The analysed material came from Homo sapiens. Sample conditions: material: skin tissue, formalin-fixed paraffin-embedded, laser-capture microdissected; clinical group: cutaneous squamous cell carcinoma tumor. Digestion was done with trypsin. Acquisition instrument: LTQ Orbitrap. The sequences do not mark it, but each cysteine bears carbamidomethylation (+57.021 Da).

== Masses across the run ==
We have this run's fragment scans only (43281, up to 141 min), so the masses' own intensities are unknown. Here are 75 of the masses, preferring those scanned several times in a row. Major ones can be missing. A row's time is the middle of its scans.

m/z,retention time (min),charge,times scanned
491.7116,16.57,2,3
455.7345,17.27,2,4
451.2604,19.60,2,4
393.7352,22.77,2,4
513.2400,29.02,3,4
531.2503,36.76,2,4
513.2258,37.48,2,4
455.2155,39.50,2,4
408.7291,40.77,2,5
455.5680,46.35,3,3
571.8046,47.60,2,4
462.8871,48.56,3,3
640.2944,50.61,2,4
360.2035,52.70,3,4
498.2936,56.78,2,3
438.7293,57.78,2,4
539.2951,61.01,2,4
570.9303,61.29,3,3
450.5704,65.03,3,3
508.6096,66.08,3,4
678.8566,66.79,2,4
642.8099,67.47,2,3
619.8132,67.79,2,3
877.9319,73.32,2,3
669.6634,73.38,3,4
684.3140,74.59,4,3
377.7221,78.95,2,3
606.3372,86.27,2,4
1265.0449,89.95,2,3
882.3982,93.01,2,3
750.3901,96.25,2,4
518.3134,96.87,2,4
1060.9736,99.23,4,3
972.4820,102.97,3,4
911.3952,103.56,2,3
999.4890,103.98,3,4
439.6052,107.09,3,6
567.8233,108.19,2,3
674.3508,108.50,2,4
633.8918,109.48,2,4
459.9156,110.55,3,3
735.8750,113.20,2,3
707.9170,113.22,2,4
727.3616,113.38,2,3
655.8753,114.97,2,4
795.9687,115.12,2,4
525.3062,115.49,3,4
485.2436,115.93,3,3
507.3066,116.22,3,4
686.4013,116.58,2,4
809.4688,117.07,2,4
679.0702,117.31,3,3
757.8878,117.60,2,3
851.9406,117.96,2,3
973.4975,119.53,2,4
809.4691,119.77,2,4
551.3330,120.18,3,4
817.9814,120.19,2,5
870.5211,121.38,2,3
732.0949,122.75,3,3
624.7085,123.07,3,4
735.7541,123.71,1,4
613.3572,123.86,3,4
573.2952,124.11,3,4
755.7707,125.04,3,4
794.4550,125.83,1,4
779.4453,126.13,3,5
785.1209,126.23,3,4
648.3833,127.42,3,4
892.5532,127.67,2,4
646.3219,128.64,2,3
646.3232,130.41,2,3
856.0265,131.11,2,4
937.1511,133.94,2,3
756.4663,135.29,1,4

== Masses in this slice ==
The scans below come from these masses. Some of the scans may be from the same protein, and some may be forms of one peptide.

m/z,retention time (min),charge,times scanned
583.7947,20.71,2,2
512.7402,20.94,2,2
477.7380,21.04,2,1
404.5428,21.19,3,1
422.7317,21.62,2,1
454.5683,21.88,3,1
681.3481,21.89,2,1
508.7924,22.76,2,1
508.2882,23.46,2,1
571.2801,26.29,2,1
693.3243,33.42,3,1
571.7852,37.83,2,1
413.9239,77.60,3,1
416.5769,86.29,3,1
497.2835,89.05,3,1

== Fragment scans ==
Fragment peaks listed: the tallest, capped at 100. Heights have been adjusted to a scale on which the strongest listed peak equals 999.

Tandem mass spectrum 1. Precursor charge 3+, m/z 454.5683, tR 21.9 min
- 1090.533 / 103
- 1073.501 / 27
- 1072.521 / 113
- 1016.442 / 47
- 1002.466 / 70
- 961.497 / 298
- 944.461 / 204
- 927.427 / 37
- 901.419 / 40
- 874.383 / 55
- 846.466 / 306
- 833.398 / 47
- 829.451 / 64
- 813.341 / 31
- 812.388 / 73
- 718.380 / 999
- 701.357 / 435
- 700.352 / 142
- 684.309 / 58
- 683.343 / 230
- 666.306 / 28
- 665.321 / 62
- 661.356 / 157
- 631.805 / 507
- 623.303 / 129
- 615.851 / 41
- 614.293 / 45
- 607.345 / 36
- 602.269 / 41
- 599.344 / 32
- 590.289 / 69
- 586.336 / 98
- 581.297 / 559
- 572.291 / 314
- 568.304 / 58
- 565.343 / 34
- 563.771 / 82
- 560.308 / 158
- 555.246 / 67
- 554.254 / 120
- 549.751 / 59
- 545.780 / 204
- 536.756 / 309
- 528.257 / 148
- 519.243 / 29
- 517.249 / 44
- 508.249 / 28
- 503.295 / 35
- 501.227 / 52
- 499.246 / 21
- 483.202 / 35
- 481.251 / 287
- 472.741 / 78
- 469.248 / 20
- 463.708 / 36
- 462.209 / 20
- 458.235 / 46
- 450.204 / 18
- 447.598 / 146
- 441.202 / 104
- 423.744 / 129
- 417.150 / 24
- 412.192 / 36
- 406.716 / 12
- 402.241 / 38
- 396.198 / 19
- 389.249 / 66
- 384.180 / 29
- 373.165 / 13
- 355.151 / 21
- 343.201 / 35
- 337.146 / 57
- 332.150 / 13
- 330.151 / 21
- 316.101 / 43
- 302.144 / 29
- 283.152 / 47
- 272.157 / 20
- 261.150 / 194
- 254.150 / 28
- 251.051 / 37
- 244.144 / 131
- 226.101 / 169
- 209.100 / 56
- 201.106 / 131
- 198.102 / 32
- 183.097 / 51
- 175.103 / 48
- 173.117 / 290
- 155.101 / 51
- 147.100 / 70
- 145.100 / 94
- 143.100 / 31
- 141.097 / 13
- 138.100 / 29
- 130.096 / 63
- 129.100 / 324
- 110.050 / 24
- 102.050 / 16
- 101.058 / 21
Best match: VTAEDKGTGNKNK
Assignment confidence: 0.99
Protein: Endoplasmic reticulum chaperone BiP (HSPA5, P11021)
Peak annotations: 129.100 is y1-H2O, 254.150 is b3-H2O, 261.150 is y2, 272.157 is b3, 389.249 is y3, 423.744 is y8 2+, 472.741 is y9-NH3 2+, 481.251 is y9 2+, 503.295 is y4, 545.780 is y10 2+, 560.308 is y5, 572.291 is y11-H2O 2+, 581.297 is y11 2+, 623.303 is y12-NH3 2+, 631.805 is y12 2+, 661.356 is y6, 683.343 is b7-H2O, 684.309 is b7-NH3, 701.357 is b7, 718.380 is y7, 829.451 is y8-NH3, 846.466 is y8, 944.461 is y9-NH3, 961.497 is y9, 1072.521 is y10-H2O, 1073.501 is y10-NH3, 1090.533 is y10

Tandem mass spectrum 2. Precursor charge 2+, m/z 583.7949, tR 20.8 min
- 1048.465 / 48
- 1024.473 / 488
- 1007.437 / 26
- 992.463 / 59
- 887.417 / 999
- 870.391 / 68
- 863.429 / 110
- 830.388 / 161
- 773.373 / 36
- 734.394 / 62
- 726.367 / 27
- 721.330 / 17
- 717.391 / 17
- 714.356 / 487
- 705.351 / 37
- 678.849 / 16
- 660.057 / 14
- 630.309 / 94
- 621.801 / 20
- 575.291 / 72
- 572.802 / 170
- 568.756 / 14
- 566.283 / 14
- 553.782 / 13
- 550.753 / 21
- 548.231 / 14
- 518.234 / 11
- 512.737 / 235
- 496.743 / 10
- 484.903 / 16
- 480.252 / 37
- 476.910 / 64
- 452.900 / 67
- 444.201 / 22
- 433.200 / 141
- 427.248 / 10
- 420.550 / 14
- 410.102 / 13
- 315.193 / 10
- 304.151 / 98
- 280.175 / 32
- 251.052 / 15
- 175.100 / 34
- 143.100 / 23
Best match: K[Methyl]HGGPKDEER
Assignment confidence: 0.90
Protein: Superoxide dismutase [Cu-Zn] (SOD1, P00441)
Peak annotations: 280.175 is b2, 433.200 is y3, 496.743 is b9 2+, 512.737 is y9 2+, 548.231 is y4, 575.291 is precursor-NH3 2+, 734.394 is b7, 773.373 is y6, 830.388 is y7, 863.429 is b8, 870.391 is y8-NH3, 887.417 is y8, 992.463 is b9, 1007.437 is y9-NH3, 1024.473 is y9

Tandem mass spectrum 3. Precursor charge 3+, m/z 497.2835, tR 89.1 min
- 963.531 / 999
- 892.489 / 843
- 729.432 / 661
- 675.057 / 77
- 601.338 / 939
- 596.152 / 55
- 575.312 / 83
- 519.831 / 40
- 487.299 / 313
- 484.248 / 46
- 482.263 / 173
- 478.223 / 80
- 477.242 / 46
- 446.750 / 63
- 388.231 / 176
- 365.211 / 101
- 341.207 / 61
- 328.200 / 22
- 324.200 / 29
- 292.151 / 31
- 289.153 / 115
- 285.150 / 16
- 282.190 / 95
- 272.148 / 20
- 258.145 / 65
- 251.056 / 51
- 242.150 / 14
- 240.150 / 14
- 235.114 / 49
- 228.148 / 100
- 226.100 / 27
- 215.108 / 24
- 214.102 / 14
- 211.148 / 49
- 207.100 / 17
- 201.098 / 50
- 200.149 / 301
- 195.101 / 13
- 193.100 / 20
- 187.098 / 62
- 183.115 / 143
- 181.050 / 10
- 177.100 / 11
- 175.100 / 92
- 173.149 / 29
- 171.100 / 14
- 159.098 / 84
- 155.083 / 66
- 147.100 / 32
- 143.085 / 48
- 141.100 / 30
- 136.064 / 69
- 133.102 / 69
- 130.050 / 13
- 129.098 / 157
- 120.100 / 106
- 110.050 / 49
Best match: NLLSVAYKNVVGGR
Assignment confidence: 0.99
Protein: 14-3-3 protein theta (YWHAQ, P27348)
Peak annotations: 258.145 is int. SVA, 388.231 is y4, 446.750 is y8 2+, 477.242 is int. AYKN, 482.263 is y9 2+, 487.299 is y5, 575.312 is y11 2+, 601.338 is y6, 729.432 is y7, 892.489 is y8, 963.531 is y9

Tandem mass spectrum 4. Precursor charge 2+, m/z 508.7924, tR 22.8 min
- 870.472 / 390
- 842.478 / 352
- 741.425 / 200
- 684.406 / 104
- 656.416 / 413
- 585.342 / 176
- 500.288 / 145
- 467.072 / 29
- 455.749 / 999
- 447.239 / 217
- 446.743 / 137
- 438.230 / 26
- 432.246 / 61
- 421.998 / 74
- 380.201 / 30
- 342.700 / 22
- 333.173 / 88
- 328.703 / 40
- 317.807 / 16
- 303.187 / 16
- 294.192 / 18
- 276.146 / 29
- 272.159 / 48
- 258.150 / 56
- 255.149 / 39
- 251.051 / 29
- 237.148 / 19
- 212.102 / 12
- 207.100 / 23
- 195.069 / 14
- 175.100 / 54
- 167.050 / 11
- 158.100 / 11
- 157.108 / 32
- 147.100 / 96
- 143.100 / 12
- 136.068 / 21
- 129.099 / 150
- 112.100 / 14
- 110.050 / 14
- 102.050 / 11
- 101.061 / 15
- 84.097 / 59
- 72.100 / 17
Best match: RKATQVGEK
Assignment confidence: 0.95
Protein: Vasodilator-stimulated phosphoprotein (VASP, P50552)
Peak annotations: 333.173 is y3, 432.246 is y4, 500.288 is precursor-NH3 2+, 585.342 is b5, 656.416 is a6, 684.406 is b6, 741.425 is b7, 842.478 is y8-H2O, 870.472 is b8

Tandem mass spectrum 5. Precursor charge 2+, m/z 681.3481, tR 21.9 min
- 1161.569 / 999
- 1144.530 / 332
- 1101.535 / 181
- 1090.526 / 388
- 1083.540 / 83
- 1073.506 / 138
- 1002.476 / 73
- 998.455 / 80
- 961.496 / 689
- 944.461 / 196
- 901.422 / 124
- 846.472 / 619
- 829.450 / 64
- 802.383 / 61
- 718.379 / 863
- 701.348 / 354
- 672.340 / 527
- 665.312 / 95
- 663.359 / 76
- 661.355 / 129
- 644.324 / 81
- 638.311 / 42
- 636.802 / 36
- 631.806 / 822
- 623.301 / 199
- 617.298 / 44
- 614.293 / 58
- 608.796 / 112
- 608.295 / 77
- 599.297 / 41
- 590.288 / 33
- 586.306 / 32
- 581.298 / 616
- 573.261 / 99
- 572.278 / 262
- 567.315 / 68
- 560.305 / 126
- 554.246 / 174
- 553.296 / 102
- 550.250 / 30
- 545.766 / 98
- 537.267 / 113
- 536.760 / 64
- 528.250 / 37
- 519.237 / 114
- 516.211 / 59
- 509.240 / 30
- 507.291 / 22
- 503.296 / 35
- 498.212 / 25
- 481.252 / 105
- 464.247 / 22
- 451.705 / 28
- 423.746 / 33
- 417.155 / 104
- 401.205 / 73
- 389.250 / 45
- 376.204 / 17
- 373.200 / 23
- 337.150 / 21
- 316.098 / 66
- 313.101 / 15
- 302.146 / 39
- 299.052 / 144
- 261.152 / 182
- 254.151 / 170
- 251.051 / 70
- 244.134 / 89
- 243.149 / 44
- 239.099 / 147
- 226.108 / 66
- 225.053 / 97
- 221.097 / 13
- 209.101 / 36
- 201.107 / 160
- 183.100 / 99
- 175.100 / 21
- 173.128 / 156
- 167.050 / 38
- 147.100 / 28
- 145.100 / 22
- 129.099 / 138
The same neutral mass as scan 1, in a different charge state and at about the same time. Recurring here: scan 1's y8, y8 2+, y9, y9 2+, y10, y10 2+, y11 2+ and y12 2+.
Best match: VTAEDKGTGNKNK
Assignment confidence: 0.99
Protein: Endoplasmic reticulum chaperone BiP (HSPA5, P11021)
Peak annotations: 173.128 is a2, 244.134 is y2-NH3, 254.151 is b3-H2O, 261.152 is y2, 389.250 is y3, 401.205 is b4, 417.155 is int. TAED, 423.746 is y8 2+, 481.252 is y9 2+, 498.212 is b5-H2O, 503.296 is y4, 536.760 is y10-H2O 2+, 537.267 is y10-NH3 2+, 545.766 is y10 2+, 560.305 is y5, 572.278 is y11-H2O 2+, 581.298 is y11 2+, 599.297 is b12-H2O 2+, 608.295 is b12 2+, 608.796 is b12 2+ 13C, 623.301 is y12-NH3 2+, 631.806 is y12 2+, 644.324 is b6, 661.355 is y6, 672.340 is precursor-H2O 2+, 701.348 is b7, 718.379 is y7, 802.383 is b8, 829.450 is y8-NH3, 846.472 is y8, 944.461 is y9-NH3, 961.496 is y9, 1073.506 is y10-NH3, 1083.540 is b11-H2O, 1090.526 is y10, 1101.535 is b11, 1144.530 is y11-NH3, 1161.569 is y11

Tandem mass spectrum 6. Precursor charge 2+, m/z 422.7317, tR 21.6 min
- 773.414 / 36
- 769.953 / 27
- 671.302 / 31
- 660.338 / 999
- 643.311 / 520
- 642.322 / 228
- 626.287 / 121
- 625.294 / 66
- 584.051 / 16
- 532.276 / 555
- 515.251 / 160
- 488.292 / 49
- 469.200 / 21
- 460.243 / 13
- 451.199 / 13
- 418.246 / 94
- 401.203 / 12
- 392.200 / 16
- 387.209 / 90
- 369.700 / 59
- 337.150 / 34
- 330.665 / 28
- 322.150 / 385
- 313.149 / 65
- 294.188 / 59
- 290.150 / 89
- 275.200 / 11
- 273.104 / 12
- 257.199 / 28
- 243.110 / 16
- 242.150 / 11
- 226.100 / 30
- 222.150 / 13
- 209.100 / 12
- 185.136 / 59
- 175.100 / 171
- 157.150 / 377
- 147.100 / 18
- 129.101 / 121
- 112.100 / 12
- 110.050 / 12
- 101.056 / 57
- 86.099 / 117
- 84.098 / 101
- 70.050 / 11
Best match: AIQNKDR
Assignment confidence: 0.99
Protein: SERPINE1 mRNA-binding protein 1 (SERBP1, Q8NC51)
Peak annotations: 86.099 is immonium L/I, 290.150 is y2, 330.665 is y5 2+, 387.209 is y6 2+, 401.203 is y3-NH3, 418.246 is y3, 515.251 is y4-NH3, 532.276 is y4, 642.322 is y5-H2O, 643.311 is y5-NH3, 660.338 is y5, 773.414 is y6

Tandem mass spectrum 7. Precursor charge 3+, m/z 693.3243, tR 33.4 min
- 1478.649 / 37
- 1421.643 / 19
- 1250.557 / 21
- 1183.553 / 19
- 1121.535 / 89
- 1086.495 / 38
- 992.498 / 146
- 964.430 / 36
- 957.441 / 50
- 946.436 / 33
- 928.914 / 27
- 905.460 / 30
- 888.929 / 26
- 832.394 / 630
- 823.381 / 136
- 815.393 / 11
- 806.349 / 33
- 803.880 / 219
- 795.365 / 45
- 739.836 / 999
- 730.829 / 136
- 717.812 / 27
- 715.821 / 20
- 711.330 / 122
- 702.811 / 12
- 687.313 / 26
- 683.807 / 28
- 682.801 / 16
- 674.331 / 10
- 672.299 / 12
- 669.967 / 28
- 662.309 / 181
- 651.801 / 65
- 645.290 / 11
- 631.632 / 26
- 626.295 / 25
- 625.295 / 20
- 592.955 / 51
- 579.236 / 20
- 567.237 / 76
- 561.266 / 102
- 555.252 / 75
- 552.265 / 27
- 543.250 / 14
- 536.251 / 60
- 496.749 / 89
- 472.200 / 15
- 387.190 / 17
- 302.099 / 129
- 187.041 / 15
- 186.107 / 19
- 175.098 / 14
Best match: ADDLGKGGNEESTK[Methyl]TGNAGSR
Assignment confidence: 0.40
Lower-ranked matches: something else, 0.60
Protein: Superoxide dismutase [Cu-Zn] (SOD1, P00441), if the peptide is right
Peak annotations: 302.099 is b3, 472.200 is b5, 496.749 is y10 2+, 543.250 is y6-H2O, 552.265 is y11-H2O 2+, 561.266 is y6, 592.955 is y18 3+, 645.290 is y7-NH3, 662.309 is y7, 687.313 is precursor-H2O 3+, 702.811 is y14-NH3 2+, 711.330 is y14 2+, 730.829 is y15-H2O 2+, 739.836 is y15 2+, 795.365 is y16-NH3 2+, 803.880 is y16 2+, 823.381 is y17-H2O 2+, 832.394 is y17 2+, 888.929 is y18 2+, 905.460 is y9, 946.436 is y19 2+, 992.498 is y10, 1121.535 is y11, 1250.557 is y12, 1421.643 is y14, 1478.649 is y15

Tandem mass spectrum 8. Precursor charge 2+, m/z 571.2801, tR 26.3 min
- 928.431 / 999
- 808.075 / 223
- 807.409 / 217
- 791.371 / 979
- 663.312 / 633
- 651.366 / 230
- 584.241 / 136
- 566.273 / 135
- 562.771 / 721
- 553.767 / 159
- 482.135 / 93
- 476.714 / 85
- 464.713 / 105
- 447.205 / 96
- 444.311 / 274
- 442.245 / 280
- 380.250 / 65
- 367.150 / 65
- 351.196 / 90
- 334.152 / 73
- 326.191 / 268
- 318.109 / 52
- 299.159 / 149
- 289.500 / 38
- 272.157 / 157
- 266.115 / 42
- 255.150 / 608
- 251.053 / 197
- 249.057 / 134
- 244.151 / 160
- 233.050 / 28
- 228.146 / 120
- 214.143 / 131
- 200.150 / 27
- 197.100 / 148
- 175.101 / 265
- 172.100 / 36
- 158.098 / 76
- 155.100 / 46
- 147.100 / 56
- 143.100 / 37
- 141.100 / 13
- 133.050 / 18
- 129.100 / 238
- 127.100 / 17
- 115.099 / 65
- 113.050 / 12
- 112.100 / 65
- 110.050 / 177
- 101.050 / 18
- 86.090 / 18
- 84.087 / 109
Best match: GRHQSLQCR
Assignment confidence: 0.98
Protein: Urokinase plasminogen activator surface receptor (PLAUR, Q03405)
Peak annotations: 197.100 is b2-NH3, 334.152 is b3-NH3, 464.713 is y7 2+, 562.771 is precursor-NH3 2+, 566.273 is b5, 663.312 is y5, 791.371 is y6, 807.409 is b7, 928.431 is y7

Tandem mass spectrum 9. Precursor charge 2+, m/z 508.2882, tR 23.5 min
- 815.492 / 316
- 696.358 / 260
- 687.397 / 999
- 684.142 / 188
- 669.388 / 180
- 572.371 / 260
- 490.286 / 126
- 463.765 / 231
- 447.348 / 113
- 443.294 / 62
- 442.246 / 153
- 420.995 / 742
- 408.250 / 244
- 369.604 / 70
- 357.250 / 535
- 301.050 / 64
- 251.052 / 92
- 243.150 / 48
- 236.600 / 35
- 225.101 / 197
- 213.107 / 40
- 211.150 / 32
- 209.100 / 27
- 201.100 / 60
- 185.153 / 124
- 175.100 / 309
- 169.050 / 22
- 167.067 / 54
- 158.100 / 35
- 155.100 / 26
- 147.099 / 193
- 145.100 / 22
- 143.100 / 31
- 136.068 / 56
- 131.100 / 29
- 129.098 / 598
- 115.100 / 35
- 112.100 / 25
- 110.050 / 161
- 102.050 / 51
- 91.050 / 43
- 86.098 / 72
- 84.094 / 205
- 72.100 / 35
Best match: AEKDSKPIK
Assignment confidence: 0.95
Protein: Threonine--tRNA ligase 1, cytoplasmic (TARS1, P26639)
Peak annotations: 357.250 is y3, 408.250 is y7 2+, 463.765 is y8-H2O 2+, 572.371 is y5, 669.388 is y6-H2O, 687.397 is y6, 815.492 is y7

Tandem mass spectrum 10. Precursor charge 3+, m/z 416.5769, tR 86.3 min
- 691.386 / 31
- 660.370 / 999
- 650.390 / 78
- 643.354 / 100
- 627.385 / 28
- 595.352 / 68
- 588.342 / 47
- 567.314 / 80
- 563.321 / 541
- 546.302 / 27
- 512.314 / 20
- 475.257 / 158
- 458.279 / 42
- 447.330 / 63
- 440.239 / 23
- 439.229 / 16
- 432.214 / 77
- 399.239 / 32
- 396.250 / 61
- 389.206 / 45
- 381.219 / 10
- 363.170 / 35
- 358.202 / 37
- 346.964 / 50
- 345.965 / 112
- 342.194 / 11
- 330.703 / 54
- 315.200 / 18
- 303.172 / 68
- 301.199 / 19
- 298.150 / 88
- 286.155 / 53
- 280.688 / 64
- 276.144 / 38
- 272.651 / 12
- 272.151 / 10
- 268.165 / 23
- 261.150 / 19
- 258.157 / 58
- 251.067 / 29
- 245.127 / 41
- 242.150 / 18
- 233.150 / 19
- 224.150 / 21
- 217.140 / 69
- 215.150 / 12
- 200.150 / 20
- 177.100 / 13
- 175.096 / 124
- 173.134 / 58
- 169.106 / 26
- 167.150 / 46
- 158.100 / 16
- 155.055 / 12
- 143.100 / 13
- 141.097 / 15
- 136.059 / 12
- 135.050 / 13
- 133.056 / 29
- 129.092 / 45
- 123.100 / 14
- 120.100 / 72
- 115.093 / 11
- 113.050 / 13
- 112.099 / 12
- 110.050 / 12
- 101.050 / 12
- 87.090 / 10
Best match: AKQFLPFLQR
Assignment confidence: 0.85
Lower-ranked matches: something else, 0.15
Protein: Staphylococcal nuclease domain-containing protein 1 (SND1, Q7KZF4)
Peak annotations: 303.172 is y2, 475.257 is b4, 563.321 is y4, 588.342 is b5, 660.370 is y5

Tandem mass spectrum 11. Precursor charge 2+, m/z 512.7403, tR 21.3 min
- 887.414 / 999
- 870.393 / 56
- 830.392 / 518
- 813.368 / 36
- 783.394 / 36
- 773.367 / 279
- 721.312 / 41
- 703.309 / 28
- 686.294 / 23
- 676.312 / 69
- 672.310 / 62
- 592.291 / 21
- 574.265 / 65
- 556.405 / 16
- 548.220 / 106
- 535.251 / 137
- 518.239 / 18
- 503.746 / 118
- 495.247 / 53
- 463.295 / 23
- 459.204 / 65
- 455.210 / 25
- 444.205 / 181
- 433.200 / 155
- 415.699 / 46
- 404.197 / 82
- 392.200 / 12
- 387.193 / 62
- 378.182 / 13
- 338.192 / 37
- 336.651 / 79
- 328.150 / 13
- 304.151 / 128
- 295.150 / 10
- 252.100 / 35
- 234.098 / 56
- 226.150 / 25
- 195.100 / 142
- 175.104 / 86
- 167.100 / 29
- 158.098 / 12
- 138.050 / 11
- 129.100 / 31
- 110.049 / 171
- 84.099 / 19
Against scan 2, this peptide measures about 142.11 Da lighter. The peaks in common include scan 2's y3, y4, y6, y7 and y8. Moved by the same mass: scan 2's b7 to 592.291 (b6 here), b8 to 721.312 (b7 here).
Best match: HGGPKDEER
Assignment confidence: 0.99
Protein: Superoxide dismutase [Cu-Zn] (SOD1, P00441)
Peak annotations: 234.098 is b3-H2O, 378.182 is y6-H2O 2+, 387.193 is y6 2+, 415.699 is y7 2+, 433.200 is y3, 444.205 is y8 2+, 503.746 is precursor-H2O 2+, 548.220 is y4, 574.265 is b6-H2O, 592.291 is b6, 676.312 is y5, 703.309 is b7-H2O, 721.312 is b7, 773.367 is y6, 813.368 is y7-NH3, 830.392 is y7, 870.393 is y8-NH3, 887.414 is y8

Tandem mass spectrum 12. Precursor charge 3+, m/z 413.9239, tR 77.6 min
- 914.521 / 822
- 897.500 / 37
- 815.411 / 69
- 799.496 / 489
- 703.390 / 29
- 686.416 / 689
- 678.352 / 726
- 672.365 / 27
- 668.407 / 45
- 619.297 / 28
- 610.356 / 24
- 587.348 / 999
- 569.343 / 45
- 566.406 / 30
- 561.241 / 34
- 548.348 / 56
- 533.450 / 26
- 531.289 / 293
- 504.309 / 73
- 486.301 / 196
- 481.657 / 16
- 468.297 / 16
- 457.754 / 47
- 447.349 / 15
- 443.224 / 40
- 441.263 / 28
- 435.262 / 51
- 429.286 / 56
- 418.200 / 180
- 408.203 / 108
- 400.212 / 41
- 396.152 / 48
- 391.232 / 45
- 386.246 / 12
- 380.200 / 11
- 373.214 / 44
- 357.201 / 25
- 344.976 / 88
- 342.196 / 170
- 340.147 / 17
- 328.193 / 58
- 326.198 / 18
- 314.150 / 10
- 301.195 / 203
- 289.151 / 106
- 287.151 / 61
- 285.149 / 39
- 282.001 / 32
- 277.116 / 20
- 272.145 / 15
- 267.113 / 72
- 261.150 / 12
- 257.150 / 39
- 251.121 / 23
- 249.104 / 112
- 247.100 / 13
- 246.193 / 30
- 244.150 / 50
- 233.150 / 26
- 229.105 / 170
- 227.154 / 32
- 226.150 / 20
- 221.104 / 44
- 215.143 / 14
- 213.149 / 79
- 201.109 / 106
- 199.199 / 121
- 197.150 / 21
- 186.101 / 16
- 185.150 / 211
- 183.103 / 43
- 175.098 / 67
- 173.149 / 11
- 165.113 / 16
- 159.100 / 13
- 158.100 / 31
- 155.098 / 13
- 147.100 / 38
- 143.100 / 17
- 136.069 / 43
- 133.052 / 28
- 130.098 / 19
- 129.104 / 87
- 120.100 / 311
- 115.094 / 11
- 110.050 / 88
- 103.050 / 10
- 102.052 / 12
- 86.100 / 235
Best match: VLIDLVTGKGPK
Assignment confidence: 0.99
Protein: Caspase recruitment domain-containing protein 18 (CARD18, P57730)
Peak annotations: 215.143 is y4 2+, 429.286 is y4, 441.263 is b4, 486.301 is y5, 569.343 is y6-H2O, 587.348 is y6, 668.407 is y7-H2O, 686.416 is y7, 799.496 is y8, 897.500 is y9-NH3, 914.521 is y9

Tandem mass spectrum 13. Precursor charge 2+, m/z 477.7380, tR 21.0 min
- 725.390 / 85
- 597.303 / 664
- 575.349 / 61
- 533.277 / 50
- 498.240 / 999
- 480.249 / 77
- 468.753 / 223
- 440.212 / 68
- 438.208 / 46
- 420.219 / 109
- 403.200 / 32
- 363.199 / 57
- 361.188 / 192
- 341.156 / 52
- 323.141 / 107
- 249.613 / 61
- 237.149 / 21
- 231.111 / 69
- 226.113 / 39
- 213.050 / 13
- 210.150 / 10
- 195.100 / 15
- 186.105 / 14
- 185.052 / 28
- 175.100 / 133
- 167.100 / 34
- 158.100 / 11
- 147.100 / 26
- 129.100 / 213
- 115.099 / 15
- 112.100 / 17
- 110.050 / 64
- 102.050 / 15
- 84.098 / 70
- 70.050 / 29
Best match: DNKVHGER
Assignment confidence: 0.90
Protein: Threonine--tRNA ligase 1, cytoplasmic (TARS1, P26639)
Peak annotations: 213.050 is b2-NH3, 361.188 is y3, 440.212 is b4-NH3, 498.240 is y4, 597.303 is y5

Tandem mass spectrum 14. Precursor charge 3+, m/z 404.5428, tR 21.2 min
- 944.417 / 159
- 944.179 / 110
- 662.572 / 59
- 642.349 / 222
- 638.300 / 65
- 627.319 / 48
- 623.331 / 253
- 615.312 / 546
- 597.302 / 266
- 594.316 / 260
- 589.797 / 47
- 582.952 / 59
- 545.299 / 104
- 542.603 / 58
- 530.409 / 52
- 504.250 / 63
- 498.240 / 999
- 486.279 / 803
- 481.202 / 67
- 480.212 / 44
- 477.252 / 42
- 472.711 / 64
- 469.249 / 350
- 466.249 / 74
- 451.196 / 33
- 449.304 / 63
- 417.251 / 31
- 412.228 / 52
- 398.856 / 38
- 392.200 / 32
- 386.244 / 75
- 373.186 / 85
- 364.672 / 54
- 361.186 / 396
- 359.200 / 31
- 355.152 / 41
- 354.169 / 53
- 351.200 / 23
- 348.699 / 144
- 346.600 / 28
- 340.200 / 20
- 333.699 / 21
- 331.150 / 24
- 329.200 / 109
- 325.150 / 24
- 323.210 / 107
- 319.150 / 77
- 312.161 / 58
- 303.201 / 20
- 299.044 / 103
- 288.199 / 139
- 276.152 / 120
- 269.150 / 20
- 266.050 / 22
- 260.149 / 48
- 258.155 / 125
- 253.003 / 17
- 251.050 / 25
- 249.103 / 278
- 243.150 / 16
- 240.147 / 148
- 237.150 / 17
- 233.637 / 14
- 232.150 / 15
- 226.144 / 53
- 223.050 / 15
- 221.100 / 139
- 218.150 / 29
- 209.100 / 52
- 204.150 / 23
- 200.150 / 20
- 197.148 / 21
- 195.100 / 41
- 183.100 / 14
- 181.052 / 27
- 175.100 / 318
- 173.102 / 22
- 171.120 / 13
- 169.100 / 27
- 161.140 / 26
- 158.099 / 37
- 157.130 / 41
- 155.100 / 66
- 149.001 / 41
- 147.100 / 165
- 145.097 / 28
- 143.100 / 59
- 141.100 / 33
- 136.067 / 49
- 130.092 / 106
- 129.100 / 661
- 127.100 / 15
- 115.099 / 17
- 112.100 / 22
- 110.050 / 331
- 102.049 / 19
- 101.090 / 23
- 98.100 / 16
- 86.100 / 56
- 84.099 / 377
Against scan 13, the neutral mass is about 257.15 Da heavier. Shared peaks include that scan's y3, y4 and y5.
Best match: TRDNKVHGER
Assignment confidence: 0.90
Protein: Threonine--tRNA ligase 1, cytoplasmic (TARS1, P26639)
Peak annotations: 240.147 is b2-H2O, 258.155 is b2, 348.699 is b6-H2O 2+, 361.186 is y3, 373.186 is b3, 498.240 is y4, 597.302 is y5, 615.312 is b5

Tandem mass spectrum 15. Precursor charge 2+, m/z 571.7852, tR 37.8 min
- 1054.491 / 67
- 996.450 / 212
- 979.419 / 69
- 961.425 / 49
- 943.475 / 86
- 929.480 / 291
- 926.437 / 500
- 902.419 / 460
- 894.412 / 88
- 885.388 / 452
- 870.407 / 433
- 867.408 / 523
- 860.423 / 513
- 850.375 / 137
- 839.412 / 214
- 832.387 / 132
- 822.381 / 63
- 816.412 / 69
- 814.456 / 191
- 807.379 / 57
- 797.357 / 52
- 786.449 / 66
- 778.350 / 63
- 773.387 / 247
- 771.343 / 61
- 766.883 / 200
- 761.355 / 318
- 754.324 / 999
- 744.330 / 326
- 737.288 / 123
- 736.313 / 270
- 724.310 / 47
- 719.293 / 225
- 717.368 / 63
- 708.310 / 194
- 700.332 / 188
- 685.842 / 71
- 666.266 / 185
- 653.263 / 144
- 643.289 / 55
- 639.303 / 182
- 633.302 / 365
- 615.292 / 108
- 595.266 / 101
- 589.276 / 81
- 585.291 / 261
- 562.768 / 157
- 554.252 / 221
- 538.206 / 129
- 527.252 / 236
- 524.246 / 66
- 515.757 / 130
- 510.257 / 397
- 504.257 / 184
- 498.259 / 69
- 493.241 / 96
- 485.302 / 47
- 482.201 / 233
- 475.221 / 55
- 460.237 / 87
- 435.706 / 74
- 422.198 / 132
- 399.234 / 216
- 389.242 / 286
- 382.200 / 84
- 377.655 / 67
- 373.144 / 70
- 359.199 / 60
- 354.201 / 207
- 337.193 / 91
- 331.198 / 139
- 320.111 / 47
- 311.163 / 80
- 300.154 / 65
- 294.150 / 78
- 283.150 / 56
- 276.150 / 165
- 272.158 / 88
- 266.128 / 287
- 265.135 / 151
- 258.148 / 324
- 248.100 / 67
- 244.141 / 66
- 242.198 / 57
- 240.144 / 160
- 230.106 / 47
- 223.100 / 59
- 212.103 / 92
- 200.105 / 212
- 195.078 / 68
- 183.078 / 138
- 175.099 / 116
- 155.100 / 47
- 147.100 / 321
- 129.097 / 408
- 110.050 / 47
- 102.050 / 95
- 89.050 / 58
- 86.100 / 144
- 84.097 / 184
Best match: AQYYLDLEK
Assignment confidence: 0.95
Protein: Meiosis-specific nuclear structural protein 1 (MNS1, Q8NEH6)
Peak annotations: 276.150 is y2, 504.257 is y4, 527.252 is y8-H2O 2+, 562.768 is precursor-H2O 2+, 639.303 is b5, 736.313 is b6-H2O, 754.324 is b6, 839.412 is a7, 850.375 is b7-NH3, 867.408 is b7, 926.437 is y7-NH3, 943.475 is y7, 979.419 is b8-NH3, 996.450 is b8, 1054.491 is y8-NH3

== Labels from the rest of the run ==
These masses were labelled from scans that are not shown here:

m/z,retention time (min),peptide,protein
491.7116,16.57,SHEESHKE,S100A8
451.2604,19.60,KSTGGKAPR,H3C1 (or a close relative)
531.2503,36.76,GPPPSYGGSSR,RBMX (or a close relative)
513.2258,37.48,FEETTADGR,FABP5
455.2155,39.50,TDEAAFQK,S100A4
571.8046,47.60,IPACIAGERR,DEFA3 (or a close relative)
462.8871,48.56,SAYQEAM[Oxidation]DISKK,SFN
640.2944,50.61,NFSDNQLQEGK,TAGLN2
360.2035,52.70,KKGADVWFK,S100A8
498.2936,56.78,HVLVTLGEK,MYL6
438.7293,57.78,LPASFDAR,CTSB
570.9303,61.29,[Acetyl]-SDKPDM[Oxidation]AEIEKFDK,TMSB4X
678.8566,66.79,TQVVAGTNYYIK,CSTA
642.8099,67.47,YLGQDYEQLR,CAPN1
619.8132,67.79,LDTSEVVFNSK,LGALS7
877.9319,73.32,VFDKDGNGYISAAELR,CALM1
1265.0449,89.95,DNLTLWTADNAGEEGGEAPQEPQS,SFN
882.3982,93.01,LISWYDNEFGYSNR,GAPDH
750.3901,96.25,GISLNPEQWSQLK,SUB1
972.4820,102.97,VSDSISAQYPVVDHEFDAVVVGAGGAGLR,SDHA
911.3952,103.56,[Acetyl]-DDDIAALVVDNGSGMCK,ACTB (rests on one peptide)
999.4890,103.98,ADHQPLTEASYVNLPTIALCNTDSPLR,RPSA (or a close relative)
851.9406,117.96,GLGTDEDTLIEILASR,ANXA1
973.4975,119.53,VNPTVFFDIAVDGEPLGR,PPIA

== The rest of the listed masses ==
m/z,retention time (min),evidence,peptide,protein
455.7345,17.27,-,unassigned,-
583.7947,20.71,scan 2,K[Methyl]HGGPKDEER,SOD1
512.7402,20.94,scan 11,HGGPKDEER,SOD1
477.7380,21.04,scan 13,DNKVHGER,TARS1
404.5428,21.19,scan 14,TRDNKVHGER,TARS1
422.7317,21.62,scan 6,AIQNKDR,SERBP1
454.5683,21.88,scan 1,VTAEDKGTGNKNK,HSPA5
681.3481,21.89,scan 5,VTAEDKGTGNKNK,HSPA5
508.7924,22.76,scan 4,RKATQVGEK,VASP
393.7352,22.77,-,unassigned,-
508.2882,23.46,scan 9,AEKDSKPIK,TARS1
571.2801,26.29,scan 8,GRHQSLQCR,PLAUR
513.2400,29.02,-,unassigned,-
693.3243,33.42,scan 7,ADDLGKGGNEESTK[Methyl]TGNAGSR (only a guess),"SOD1, if the peptide is right"
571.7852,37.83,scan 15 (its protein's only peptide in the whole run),AQYYLDLEK,MNS1 (rests on one peptide)
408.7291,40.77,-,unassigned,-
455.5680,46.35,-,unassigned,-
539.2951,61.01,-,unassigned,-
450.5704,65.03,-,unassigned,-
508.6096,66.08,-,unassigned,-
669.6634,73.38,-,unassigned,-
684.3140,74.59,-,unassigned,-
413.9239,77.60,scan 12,VLIDLVTGKGPK,CARD18
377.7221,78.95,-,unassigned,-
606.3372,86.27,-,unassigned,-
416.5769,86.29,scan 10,AKQFLPFLQR,SND1
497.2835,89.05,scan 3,NLLSVAYKNVVGGR,YWHAQ
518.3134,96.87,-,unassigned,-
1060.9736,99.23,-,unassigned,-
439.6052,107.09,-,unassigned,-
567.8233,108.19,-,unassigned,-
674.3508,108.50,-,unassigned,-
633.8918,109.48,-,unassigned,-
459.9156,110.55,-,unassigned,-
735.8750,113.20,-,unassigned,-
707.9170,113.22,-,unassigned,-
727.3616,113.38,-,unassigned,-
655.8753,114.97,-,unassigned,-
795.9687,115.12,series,"likely a PEG-type polymer or detergent, in a series with steps of C2H4O",-
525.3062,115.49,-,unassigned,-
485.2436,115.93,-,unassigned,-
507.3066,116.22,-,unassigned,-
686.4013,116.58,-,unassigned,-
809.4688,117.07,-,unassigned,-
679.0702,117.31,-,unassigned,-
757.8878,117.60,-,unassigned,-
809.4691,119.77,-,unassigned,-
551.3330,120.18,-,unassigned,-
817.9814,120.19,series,"likely a PEG-type polymer or detergent, in a series with steps of C2H4O",-
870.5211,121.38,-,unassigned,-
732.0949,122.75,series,"likely a PEG-type polymer or detergent, in a series with steps of C2H4O",-
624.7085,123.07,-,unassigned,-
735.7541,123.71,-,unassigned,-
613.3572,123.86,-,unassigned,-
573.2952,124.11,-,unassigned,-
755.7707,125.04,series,"likely a PEG-type polymer or detergent, in a series with steps of C2H4O",-
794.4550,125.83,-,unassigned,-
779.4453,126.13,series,"likely a PEG-type polymer or detergent, in a series with steps of C2H4O",-
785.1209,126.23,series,"likely a PEG-type polymer or detergent, in a series with steps of C2H4O",-
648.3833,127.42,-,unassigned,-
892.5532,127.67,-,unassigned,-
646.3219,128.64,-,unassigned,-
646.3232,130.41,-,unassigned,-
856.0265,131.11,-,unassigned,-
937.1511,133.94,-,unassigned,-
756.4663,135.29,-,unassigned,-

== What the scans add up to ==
- Scans 2 and 11: 2 peptides of Superoxide dismutase [Cu-Zn] (SOD1, P00441). These scans cover residues 71-80 of its 154 residues. Scan 7 may belong here too.
- Scans 9, 13 and 14: 3 peptides of Threonine--tRNA ligase 1, cytoplasmic (TARS1, P26639). These scans cover residues 76-84 and 690-699 of its 723 residues.